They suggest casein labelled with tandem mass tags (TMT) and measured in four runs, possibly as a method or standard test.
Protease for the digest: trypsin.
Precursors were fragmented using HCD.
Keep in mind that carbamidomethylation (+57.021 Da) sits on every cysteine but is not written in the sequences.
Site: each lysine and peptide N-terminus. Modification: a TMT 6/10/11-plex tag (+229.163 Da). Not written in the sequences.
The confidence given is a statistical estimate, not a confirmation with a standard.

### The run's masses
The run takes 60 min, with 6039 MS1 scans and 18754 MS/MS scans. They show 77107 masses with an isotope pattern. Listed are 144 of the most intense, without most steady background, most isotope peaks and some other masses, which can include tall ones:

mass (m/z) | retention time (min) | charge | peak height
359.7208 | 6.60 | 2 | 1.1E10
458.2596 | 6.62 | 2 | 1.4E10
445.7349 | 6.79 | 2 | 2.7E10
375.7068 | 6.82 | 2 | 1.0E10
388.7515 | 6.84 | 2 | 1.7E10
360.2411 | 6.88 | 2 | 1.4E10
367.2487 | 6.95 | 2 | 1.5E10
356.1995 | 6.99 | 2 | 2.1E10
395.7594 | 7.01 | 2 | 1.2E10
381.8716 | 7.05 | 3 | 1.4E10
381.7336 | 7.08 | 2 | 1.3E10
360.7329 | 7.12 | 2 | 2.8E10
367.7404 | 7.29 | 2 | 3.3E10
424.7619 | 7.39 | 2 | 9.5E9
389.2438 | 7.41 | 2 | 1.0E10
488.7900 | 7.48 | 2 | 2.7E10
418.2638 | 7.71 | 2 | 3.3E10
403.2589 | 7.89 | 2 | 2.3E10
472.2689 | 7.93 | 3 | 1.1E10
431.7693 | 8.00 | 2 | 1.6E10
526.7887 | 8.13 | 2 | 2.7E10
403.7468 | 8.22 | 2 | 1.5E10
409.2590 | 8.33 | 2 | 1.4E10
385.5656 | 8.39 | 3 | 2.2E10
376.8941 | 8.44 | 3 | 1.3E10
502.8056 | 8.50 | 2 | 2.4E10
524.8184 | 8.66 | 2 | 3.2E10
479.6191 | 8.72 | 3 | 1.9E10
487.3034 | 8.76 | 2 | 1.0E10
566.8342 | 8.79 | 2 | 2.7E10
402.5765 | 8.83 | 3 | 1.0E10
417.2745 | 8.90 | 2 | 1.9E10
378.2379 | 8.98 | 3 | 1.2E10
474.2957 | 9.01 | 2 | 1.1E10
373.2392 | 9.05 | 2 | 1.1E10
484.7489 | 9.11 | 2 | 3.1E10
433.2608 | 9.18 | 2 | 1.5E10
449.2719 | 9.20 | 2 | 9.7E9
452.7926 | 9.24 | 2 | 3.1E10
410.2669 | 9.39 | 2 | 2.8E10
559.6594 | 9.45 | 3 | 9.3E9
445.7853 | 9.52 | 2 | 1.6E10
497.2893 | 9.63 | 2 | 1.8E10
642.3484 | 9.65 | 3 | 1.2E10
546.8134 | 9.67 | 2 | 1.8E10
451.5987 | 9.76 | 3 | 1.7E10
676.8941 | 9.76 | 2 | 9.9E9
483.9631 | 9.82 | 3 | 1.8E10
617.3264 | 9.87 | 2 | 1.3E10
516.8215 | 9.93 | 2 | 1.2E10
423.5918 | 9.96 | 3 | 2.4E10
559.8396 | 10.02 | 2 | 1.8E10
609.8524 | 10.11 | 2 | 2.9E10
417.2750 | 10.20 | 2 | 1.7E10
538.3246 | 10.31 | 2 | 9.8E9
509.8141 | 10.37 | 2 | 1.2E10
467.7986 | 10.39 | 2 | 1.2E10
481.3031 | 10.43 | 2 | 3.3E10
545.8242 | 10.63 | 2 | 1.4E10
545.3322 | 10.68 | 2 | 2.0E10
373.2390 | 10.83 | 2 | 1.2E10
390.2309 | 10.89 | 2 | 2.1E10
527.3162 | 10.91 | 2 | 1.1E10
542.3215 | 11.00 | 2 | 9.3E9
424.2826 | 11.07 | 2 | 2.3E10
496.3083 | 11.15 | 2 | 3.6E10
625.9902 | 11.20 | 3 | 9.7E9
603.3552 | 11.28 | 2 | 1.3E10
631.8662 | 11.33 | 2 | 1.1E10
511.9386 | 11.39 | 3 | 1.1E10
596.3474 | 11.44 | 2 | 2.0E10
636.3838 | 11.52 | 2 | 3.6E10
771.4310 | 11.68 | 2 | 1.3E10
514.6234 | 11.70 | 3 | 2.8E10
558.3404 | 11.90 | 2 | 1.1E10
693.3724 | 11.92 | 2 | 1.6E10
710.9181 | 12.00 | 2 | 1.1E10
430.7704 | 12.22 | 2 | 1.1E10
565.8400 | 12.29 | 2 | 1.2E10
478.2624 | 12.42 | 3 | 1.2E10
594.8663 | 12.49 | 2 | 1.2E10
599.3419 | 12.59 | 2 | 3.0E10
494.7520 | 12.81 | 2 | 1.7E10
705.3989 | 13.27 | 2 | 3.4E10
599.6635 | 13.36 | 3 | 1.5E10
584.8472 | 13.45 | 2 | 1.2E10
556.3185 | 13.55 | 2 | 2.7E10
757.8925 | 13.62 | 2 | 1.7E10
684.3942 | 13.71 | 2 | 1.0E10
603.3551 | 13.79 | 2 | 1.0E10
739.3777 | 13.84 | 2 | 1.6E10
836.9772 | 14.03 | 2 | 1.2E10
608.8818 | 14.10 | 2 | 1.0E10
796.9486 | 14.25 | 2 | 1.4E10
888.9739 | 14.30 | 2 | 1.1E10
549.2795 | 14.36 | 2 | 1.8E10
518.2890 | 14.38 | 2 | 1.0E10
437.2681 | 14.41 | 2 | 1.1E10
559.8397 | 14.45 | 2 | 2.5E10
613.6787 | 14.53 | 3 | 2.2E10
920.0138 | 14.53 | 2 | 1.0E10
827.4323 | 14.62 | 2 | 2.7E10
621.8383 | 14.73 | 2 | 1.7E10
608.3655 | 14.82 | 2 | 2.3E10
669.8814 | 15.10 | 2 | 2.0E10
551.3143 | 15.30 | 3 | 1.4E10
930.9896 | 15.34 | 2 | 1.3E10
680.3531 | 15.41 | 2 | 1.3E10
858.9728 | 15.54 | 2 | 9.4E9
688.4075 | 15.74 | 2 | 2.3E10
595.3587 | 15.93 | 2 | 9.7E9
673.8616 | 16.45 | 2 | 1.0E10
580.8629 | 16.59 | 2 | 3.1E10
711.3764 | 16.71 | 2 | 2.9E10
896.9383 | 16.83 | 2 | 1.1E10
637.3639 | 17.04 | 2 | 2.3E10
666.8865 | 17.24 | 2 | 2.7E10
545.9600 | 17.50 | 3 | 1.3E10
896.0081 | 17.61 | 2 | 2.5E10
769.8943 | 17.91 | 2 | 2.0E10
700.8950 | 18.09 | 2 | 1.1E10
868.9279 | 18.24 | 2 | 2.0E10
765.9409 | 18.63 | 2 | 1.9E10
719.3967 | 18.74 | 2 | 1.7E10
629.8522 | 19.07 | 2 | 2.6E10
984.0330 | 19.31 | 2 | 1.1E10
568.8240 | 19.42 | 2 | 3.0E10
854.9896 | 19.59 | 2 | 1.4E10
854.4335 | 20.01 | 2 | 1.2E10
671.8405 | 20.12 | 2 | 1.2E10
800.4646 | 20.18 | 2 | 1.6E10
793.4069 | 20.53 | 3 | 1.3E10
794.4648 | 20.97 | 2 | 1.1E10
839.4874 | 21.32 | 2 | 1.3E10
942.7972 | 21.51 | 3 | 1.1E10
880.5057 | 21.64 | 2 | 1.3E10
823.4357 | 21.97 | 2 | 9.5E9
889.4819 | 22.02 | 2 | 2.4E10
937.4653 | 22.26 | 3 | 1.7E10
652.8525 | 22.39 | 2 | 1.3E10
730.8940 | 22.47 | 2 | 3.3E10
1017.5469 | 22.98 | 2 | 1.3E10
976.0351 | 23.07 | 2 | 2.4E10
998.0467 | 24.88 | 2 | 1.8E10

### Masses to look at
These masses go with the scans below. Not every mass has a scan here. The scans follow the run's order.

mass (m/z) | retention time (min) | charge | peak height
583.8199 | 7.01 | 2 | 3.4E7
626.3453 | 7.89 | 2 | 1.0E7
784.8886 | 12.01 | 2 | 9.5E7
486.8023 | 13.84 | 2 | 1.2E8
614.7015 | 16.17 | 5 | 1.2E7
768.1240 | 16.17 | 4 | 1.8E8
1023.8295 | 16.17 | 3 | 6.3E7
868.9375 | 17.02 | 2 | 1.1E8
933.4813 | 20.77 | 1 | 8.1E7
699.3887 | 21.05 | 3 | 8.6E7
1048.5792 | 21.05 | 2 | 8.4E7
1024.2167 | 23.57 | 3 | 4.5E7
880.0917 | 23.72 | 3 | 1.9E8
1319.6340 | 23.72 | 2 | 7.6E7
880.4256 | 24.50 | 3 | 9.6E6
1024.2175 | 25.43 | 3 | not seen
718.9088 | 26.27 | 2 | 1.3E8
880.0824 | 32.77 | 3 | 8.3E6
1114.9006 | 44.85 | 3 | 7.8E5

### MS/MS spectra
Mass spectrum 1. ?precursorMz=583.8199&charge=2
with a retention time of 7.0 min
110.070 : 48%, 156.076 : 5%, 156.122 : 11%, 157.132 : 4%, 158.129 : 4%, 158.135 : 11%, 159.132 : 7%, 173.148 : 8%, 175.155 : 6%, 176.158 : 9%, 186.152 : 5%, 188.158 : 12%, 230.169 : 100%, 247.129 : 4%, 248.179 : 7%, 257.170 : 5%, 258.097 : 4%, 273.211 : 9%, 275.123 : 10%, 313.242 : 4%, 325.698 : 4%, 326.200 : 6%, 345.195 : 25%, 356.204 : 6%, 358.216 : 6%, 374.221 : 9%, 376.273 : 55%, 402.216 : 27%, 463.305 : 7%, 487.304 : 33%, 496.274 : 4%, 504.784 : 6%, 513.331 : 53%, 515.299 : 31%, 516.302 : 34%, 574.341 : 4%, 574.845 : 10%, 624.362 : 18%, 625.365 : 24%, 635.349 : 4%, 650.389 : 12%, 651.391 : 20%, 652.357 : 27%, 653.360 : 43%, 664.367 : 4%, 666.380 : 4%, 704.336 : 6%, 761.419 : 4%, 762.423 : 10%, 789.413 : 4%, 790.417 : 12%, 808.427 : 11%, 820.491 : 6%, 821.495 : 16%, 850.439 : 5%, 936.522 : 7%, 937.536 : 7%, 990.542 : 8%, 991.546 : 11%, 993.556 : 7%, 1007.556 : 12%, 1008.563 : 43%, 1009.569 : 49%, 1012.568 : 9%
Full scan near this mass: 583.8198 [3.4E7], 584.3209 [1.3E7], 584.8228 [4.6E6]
Possible sequences: {"SGNSESK": "90%"}
Marked peaks:
- whole tag, 230.169
- y1, 376.273
- b2, 374.221
- y2, 463.305
- b5, 704.336
- y6, 850.439
- y3-H2O, 574.341

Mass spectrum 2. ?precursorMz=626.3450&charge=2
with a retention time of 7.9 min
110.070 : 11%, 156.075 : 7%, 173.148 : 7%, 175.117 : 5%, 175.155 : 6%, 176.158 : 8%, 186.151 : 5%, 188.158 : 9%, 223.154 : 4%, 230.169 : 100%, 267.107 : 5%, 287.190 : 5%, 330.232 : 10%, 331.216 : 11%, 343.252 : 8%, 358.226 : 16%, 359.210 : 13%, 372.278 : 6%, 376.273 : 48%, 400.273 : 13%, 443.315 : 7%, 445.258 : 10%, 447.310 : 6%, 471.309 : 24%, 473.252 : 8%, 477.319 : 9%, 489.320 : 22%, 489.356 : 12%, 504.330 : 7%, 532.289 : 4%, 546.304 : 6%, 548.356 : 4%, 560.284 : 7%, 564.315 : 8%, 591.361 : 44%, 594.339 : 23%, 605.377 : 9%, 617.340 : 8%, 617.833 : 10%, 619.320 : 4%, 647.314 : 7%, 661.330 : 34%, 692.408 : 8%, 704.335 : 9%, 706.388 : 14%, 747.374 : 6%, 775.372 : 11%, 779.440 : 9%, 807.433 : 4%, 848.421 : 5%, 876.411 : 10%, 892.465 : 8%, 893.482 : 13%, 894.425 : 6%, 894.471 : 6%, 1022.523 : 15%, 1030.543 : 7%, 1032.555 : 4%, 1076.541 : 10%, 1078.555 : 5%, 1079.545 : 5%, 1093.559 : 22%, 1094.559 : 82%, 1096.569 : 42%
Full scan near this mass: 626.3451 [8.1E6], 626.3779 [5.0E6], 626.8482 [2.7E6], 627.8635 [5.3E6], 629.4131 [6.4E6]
Possible sequences: {"ENSSGATK": "99%"}
Marked peaks:
- whole tag, 230.169
- y1, 376.273
- y7, 893.482
- b1, 359.210
- b6, 775.372
- a1, 331.216
- a2, 445.258
- b7, 876.411
- precursor-NH3 2+, 617.833
- y6, 779.440
- y4, 605.377
- y2, 477.319
- b5, 704.335
- b2, 473.252
- precursor-H2O 2+, 617.340
- y5, 692.408
- b3, 560.284
- b4, 647.314
- a6, 747.374
- a7, 848.421
- a3, 532.289
- y3, 548.356
- a4, 619.320

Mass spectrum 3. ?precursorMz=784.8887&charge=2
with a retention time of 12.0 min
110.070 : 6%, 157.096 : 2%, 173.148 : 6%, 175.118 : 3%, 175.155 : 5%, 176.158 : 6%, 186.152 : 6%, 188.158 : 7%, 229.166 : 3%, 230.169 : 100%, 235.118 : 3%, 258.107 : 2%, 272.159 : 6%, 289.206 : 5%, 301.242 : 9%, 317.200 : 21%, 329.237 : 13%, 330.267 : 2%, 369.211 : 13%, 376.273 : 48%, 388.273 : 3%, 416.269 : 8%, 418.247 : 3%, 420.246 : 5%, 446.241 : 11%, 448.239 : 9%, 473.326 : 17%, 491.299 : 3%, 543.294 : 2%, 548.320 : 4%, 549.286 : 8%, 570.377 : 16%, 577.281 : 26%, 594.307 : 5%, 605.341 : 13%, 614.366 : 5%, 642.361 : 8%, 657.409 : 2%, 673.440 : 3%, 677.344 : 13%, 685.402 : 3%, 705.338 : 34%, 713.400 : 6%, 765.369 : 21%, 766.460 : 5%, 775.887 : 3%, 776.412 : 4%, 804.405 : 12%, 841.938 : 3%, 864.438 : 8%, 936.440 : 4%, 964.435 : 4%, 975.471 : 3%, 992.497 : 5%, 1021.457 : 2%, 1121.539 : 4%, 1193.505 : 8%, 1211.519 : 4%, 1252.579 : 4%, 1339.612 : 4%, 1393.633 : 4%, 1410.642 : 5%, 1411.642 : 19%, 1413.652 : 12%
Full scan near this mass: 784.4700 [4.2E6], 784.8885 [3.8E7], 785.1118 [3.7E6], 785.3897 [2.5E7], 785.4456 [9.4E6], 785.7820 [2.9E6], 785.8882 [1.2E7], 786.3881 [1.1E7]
Possible sequences: {"SMEQVCGGDK": "99%"}
Marked peaks:
- whole tag, 230.169
- y1, 376.273
- b4, 705.338
- b3, 577.281
- y5, 765.369
- b1, 317.200
- y4, 605.341
- a4, 677.344
- b5, 804.405
- b2, 448.239
- a3, 549.286
- y6, 864.438
- b9, 1193.505
- y7, 992.497
- a1, 289.206
- a2, 420.246
- y8, 1121.539
- y9, 1252.579
- b6, 964.435
- y3, 548.320
- a5, 776.412
- a6, 936.440
- y7-NH3, 975.471
- y2, 491.299
- precursor-H2O 2+, 775.887
- b7, 1021.457
- int. EQ, 258.107

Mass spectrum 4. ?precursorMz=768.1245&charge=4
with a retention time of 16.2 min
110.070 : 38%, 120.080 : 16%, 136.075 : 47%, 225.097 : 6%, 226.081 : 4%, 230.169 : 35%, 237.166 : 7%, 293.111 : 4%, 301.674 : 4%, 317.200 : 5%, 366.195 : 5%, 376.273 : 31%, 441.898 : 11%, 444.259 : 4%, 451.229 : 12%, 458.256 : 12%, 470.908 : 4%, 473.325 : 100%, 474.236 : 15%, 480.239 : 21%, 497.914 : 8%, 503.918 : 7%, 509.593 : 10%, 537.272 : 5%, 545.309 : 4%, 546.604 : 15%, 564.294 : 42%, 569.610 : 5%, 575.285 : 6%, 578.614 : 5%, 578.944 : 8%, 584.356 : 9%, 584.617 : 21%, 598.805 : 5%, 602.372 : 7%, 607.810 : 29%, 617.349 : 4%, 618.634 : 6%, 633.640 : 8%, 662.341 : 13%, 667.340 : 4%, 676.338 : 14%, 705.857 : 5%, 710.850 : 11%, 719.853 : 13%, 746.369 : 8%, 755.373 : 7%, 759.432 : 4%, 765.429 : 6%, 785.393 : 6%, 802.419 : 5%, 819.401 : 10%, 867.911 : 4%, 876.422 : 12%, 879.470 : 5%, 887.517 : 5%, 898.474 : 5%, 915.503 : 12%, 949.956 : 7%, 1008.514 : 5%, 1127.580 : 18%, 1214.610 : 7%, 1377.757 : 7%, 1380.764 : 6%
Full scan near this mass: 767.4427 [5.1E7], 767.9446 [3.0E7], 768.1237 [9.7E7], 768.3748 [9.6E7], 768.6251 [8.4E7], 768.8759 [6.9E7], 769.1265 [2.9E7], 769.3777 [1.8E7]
Possible sequences: {"TRDEALPDSHSAQNFYENYEPK": "99%"}
Marked peaks:
- y2, 473.325
- immonium Y, 136.075
- b8 2+, 564.294
- immonium H, 110.070
- whole tag, 230.169
- y1, 376.273
- b9 2+, 607.810
- b14 3+, 584.617
- b11 3+, 480.239
- b8, 1127.580
- immonium F, 120.080
- b13 3+, 546.604
- b10 2+, 676.338
- b11 2+, 719.853
- b14 2+, 876.422
- b6, 915.503
- b10 3+, 451.229
- b6 2+, 458.256
- b11-H2O 2+, 710.850
- b13 2+, 819.401
- y3-H2O, 584.356
- b15 3+, 633.640
- b12-H2O 2+, 746.369
- y2 2+, 237.166
- b12 2+, 755.373
- b12 3+, 503.918
- y3, 602.372
- b9, 1214.610
- b15 2+, 949.956
- int. SH, 225.097
- y4, 765.429
- b5-NH3, 785.393
- b5, 802.419
- b6-NH3, 898.474
- b9-H2O 2+, 598.805
- y5, 879.470
- y6, 1008.514
- b4 2+, 366.195
- b3 2+, 301.674
- b10-H2O 2+, 667.340
- int. YE, 293.111
- b14-NH3 2+, 867.911

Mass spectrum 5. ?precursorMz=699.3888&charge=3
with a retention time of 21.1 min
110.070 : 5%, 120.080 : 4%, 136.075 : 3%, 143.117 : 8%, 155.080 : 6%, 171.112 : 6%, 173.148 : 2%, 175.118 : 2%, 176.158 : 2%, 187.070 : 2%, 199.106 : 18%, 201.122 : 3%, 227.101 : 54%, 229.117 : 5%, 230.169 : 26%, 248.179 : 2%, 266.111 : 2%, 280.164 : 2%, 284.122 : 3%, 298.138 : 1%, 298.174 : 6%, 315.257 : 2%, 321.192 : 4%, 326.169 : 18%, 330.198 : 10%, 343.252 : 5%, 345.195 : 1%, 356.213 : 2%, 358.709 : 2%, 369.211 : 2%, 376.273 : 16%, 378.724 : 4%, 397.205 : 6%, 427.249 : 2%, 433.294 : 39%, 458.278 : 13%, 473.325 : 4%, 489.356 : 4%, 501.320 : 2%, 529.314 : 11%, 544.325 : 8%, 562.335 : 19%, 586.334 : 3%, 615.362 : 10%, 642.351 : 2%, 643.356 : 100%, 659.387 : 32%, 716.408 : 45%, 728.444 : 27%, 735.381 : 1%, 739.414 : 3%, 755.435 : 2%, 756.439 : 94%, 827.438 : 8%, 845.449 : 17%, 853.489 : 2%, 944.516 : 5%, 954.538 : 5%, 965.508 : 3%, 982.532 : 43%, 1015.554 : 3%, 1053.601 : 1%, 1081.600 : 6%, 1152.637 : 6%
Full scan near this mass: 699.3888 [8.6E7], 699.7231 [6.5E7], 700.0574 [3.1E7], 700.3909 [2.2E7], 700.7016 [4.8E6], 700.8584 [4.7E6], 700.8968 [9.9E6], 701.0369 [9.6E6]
Possible sequences: {"LDANIPEVAVEGPEGK": "99%"}
Marked peaks:
- b4, 643.356
- b5, 756.439
- int. PE, 227.101
- y5, 716.408
- b7, 982.532
- y2, 433.294
- y4, 659.387
- a5, 728.444
- whole tag, 230.169
- y3, 562.335
- int. PE-CO, 199.106
- int. PEV, 326.169
- y6, 845.449
- y1, 376.273
- b2, 458.278
- b3, 529.314
- a4, 615.362
- y4 2+, 330.198
- y3-H2O, 544.325
- int. VA-CO, 143.117
- y6-H2O, 827.438
- int. PEVA, 397.205
- int. GP, 155.080
- int. VA, 171.112
- b9, 1152.637
- b8, 1081.600
- a7, 954.538
- int. EV, 229.117
- y7, 944.516
- b1, 343.252
- y4-H2O 2+, 321.192
- y8, 1015.554
- int. EV-CO, 201.122
- int. EGP, 284.122
- b5-NH3, 739.414
- b7-NH3, 965.508
- a3, 501.320
- b6, 853.489
- a1, 315.257
- int. DA, 187.070
- int. EGP-H2O, 266.111
- y5 2+, 358.709
- a8, 1053.601

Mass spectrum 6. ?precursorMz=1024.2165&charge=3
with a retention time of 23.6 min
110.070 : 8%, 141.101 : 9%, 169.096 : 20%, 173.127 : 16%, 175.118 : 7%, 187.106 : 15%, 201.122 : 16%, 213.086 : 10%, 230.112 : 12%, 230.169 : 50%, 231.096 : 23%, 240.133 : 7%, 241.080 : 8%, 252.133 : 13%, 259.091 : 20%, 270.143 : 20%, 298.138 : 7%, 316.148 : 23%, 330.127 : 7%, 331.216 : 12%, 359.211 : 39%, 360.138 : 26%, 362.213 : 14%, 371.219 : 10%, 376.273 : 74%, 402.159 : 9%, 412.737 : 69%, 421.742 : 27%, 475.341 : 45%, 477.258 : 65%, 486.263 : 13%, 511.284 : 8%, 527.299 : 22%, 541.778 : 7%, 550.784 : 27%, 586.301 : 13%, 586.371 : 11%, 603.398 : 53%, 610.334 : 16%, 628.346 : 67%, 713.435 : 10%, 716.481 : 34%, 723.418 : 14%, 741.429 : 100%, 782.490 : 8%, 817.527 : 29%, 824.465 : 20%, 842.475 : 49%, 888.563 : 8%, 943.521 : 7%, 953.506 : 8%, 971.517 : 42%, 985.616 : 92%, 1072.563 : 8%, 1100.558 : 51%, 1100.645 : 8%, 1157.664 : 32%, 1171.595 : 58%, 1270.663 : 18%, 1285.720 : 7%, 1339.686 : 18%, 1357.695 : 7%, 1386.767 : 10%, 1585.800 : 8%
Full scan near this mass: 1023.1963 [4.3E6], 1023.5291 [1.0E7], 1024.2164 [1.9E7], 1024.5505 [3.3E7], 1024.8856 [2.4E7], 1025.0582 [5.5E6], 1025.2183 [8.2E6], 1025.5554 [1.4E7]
Possible sequences: {"EPATITEEAVSIDVTQGDPATLQVK": "99%"}
Marked peaks:
- b5, 741.429
- y7, 985.616
- y1, 376.273
- b4, 628.346
- b9, 1171.595
- y3, 603.398
- b8, 1100.558
- whole tag, 230.169
- b6, 842.475
- y2, 475.341
- b7, 971.517
- b1, 359.211
- y4, 716.481
- y9, 1157.664
- y5, 817.527
- int. TEE, 360.138
- int. TE, 231.096
- int. SID, 316.148
- b3, 527.299
- b6-H2O, 824.465
- int. PAT, 270.143
- int. EE, 259.091
- int. PA, 169.096
- b10, 1270.663
- b11-H2O, 1339.686
- b4-H2O, 610.334
- int. SI-CO, 173.127
- int. SI, 201.122
- int. VS, 187.106
- b5-H2O, 723.418
- int. PAT-H2O, 252.133
- int. TQ, 230.112
- a1, 331.216
- y3-NH3, 586.371
- int. DP, 213.086
- a5, 713.435
- y11, 1386.767
- int. PA-CO, 141.101
- int. TQGD, 402.159
- b7-H2O, 953.506
- int. EE-H2O, 241.080
- y6, 888.563
- y8, 1100.645
- b13, 1585.800
- a8, 1072.563
- int. PATLQ, 511.284
- int. SID-H2O, 298.138
- int. EEA, 330.127
- b11, 1357.695
- y10, 1285.720
- a7, 943.521

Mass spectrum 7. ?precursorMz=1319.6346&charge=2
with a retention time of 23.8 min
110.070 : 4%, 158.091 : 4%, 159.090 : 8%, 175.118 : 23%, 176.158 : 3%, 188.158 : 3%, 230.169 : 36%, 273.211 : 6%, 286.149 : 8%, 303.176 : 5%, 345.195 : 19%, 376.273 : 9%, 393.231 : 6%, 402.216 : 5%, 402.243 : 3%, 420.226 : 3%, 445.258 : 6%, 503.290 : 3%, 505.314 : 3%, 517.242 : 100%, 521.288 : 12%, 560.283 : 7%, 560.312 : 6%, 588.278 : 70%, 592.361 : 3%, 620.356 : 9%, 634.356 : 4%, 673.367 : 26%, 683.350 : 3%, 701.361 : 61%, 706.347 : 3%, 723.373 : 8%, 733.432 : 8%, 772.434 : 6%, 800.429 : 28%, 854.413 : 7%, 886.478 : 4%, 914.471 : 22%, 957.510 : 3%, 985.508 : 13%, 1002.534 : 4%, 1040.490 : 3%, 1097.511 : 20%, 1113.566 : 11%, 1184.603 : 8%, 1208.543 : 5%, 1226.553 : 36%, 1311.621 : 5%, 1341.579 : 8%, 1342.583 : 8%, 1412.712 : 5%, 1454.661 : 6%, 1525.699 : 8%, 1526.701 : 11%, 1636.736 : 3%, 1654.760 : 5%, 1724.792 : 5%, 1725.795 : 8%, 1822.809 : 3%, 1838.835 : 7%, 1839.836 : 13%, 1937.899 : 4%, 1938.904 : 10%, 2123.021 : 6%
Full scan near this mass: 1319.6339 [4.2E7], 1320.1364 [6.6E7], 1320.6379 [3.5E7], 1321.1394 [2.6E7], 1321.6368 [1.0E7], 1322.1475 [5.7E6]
Possible sequences: {"DGDAIVNAQAIDEGWMYGTVQR": "99%"}
Marked peaks:
- b3, 517.242
- b4, 588.278
- b5, 701.361
- whole tag, 230.169
- y10, 1226.553
- b6, 800.429
- a5, 673.367
- y1, 175.118
- b7, 914.471
- y9, 1097.511
- b1, 345.195
- b8, 985.508
- y16 13C, 1839.836
- b9, 1113.566
- y13 13C, 1526.701
- y13, 1525.699
- b10, 1184.603
- y11 13C, 1342.583
- y6, 723.373
- y15 13C, 1725.795
- y11, 1341.579
- y2-NH3, 286.149
- immonium W, 159.090
- a4, 560.283
- y7, 854.413
- y16, 1838.835
- y5, 560.312
- a6, 772.434
- y12, 1454.661
- b2, 402.216
- y15, 1724.792
- y10-H2O, 1208.543
- y2, 303.176
- b12, 1412.712
- y17, 1937.899
- y1-NH3, 158.091
- a7, 886.478
- y14-NH3, 1636.736
- y4, 503.290
- y6-NH3, 706.347
- y3, 402.243
- y8, 1040.490
- a8, 957.510
- b5-H2O, 683.350

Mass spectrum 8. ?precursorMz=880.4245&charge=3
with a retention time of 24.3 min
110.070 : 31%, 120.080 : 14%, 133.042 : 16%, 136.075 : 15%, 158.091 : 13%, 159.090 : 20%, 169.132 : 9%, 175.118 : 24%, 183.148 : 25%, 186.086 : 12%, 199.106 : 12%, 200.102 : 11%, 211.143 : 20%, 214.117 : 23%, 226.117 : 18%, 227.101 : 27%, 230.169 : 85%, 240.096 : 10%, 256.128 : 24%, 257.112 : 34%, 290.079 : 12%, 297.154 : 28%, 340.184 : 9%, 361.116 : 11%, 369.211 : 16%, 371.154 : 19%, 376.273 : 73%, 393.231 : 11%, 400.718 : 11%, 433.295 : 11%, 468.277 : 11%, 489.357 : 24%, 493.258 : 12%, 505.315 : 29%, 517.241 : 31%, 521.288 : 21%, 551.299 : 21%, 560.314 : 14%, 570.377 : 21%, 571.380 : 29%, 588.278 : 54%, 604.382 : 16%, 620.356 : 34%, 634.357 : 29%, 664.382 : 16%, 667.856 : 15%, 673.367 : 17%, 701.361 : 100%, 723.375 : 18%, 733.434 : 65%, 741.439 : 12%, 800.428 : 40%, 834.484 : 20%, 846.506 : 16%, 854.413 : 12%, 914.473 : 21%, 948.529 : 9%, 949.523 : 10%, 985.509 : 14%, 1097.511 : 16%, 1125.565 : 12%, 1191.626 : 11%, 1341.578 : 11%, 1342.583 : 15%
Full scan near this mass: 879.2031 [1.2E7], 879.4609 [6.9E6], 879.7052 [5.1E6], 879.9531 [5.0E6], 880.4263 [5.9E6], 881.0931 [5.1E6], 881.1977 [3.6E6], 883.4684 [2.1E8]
Possible sequences: {"DGDAIVNAQAIDEGWMYGTVQR at M+1": "99%"}
Marked peaks:
- b5, 701.361
- whole tag, 230.169
- b4, 588.278
- b6, 800.428
- b3, 517.241
- y1, 175.118
- b7, 914.473
- immonium W, 159.090
- y6, 723.375
- a5, 673.367
- y9, 1097.511
- immonium Y, 136.075
- y11 13C, 1342.583
- y5, 560.314
- b8, 985.509
- y1-NH3, 158.091
- y7, 854.413
- y11, 1341.578

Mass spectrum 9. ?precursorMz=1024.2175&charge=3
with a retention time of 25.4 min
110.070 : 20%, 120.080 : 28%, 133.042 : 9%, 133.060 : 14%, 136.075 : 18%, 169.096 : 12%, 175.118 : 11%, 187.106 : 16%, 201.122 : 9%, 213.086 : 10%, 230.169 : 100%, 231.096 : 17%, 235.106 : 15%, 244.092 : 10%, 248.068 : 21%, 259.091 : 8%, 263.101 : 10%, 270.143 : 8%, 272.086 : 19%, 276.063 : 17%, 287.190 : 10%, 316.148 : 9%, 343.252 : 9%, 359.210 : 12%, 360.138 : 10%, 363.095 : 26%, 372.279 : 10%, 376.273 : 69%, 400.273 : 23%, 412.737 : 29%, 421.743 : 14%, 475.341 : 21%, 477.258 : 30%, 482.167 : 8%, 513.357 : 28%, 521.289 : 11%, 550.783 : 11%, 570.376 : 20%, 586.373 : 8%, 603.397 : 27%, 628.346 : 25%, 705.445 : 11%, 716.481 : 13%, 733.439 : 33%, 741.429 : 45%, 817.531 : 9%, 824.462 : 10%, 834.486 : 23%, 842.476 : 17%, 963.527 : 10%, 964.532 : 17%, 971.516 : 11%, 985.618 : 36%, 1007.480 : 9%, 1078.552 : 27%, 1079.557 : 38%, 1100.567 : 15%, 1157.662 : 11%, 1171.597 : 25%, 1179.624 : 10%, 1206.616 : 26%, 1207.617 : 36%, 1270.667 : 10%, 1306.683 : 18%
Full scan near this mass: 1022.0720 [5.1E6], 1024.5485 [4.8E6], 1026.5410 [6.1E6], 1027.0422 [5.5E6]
The same precursor as scan 6, but 2 min later. The peaks in common include scan 6's b10, y1, y2, y3, y4, y5, y7 and y9.
Possible sequences: {"EPATITEEAVSIDVTQGDPATLQVK": "99%"}
Marked peaks:
- whole tag, 230.169
- y1, 376.273
- b5, 741.429
- y7, 985.618
- y3, 603.397
- b9, 1171.597
- b4, 628.346
- y2, 475.341
- b6, 842.476
- b8, 1100.567
- y4, 716.481
- b1, 359.210
- y9, 1157.662
- b7, 971.516
- b10, 1270.667
- int. TEE, 360.138
- b6-H2O, 824.462
- y5, 817.531
- int. SID, 316.148
- int. PAT, 270.143
- y3-NH3, 586.373

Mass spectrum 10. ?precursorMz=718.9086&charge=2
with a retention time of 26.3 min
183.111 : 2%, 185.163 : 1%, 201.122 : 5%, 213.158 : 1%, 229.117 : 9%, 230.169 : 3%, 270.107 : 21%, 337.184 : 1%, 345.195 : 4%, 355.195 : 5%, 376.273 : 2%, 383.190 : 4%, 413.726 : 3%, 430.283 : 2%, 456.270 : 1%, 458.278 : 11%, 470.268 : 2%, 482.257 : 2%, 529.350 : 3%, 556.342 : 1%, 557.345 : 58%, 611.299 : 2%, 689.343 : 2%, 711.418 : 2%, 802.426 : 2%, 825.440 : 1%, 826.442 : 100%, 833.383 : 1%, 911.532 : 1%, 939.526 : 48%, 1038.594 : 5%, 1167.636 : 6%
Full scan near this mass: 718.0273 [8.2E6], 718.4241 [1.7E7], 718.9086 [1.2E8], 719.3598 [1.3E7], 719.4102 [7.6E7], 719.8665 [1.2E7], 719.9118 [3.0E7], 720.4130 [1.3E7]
Possible sequences: no reliable match

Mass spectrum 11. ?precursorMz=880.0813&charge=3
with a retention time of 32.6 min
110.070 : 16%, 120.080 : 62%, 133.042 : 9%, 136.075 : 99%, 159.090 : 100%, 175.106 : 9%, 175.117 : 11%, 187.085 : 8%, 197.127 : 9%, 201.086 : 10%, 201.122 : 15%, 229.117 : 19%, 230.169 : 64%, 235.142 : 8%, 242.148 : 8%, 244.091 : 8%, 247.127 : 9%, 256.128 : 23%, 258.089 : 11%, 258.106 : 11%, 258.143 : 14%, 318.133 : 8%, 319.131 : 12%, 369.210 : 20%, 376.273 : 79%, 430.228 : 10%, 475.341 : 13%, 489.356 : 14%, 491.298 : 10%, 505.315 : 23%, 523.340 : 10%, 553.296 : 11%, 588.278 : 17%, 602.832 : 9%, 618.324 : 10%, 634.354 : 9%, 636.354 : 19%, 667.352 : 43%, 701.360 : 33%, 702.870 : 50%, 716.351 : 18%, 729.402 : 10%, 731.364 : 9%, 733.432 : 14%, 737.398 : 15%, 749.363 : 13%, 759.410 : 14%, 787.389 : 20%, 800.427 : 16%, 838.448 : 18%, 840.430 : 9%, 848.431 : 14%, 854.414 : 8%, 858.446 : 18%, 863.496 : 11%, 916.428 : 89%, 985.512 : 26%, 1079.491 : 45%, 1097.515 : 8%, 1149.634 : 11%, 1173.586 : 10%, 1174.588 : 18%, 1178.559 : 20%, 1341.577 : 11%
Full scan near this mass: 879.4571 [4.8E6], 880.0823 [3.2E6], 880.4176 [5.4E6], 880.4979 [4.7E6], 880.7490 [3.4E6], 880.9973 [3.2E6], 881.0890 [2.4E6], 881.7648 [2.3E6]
Same neutral mass as scan 7, at another charge, but 9 min later. The peaks in common include scan 7's b4, b5, b6, b8, y1, y7, y9 and y11.
Possible sequences: {"DGDAIVNAQAIDEGWMYGTVQR": "50%"}
Marked peaks:
- immonium W, 159.090
- immonium Y, 136.075
- whole tag, 230.169
- y9-H2O, 1079.491
- b5, 701.360
- b8, 985.512
- b4, 588.278
- b6, 800.427
- int. GTV, 258.143
- y1, 175.117
- y11, 1341.577
- y7, 854.414
- int. GDA, 244.091
- y9, 1097.515

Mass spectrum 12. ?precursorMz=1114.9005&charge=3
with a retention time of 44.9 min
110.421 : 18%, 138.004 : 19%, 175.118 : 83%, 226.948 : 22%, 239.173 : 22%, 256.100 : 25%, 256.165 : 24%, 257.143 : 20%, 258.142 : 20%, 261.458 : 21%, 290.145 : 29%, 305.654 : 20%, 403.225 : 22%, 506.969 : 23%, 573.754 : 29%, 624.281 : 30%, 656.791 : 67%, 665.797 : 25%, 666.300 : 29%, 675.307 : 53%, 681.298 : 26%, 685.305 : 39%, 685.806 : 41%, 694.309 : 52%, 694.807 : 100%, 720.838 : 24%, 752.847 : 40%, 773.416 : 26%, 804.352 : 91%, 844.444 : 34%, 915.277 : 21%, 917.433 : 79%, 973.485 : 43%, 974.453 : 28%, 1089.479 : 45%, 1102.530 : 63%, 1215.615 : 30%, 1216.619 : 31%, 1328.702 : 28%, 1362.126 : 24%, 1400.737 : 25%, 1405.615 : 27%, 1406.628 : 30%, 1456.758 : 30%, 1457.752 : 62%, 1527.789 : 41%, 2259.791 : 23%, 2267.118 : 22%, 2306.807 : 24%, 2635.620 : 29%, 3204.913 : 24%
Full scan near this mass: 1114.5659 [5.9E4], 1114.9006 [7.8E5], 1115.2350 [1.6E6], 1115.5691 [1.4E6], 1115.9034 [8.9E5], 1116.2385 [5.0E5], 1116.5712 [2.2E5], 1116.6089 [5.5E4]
Possible sequences: {"SQDDEIGDGTTGVVVLAGALLEEAEQLLDR": "99%"}
Marked peaks:
- b5, 804.352
- y1, 175.118
- b6, 917.433
- y9, 1102.530
- b4, 675.307
- b8, 1089.479
- y8, 973.485
- y14, 1527.789
- y7, 844.444
- y10 13C, 1216.619
- y13, 1456.758
- y10, 1215.615
- b12 13C, 1406.628
- y2, 290.145
- b7, 974.453
- y11, 1328.702
- b12, 1405.615
- y6, 773.416
- int. GVV, 256.165
- y3, 403.225
- int. TGV, 258.142

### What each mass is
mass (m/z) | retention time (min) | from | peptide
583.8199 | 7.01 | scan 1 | SGNSESK
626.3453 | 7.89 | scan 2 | ENSSGATK
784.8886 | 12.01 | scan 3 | SMEQVCGGDK
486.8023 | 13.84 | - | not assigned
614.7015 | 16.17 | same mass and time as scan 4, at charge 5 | TRDEALPDSHSAQNFYENYEPK
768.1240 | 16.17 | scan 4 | TRDEALPDSHSAQNFYENYEPK
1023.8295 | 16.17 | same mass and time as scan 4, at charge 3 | TRDEALPDSHSAQNFYENYEPK
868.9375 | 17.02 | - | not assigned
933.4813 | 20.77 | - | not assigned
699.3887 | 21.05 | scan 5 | LDANIPEVAVEGPEGK
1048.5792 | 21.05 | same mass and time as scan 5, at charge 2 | LDANIPEVAVEGPEGK
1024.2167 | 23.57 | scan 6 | EPATITEEAVSIDVTQGDPATLQVK
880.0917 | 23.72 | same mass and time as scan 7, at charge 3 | DGDAIVNAQAIDEGWMYGTVQR
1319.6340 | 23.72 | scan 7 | DGDAIVNAQAIDEGWMYGTVQR
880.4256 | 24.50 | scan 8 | DGDAIVNAQAIDEGWMYGTVQR at M+1
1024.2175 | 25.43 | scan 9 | EPATITEEAVSIDVTQGDPATLQVK
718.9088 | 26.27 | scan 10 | not assigned
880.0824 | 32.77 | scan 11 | DGDAIVNAQAIDEGWMYGTVQR (uncertain)
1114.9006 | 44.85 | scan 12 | SQDDEIGDGTTGVVVLAGALLEEAEQLLDR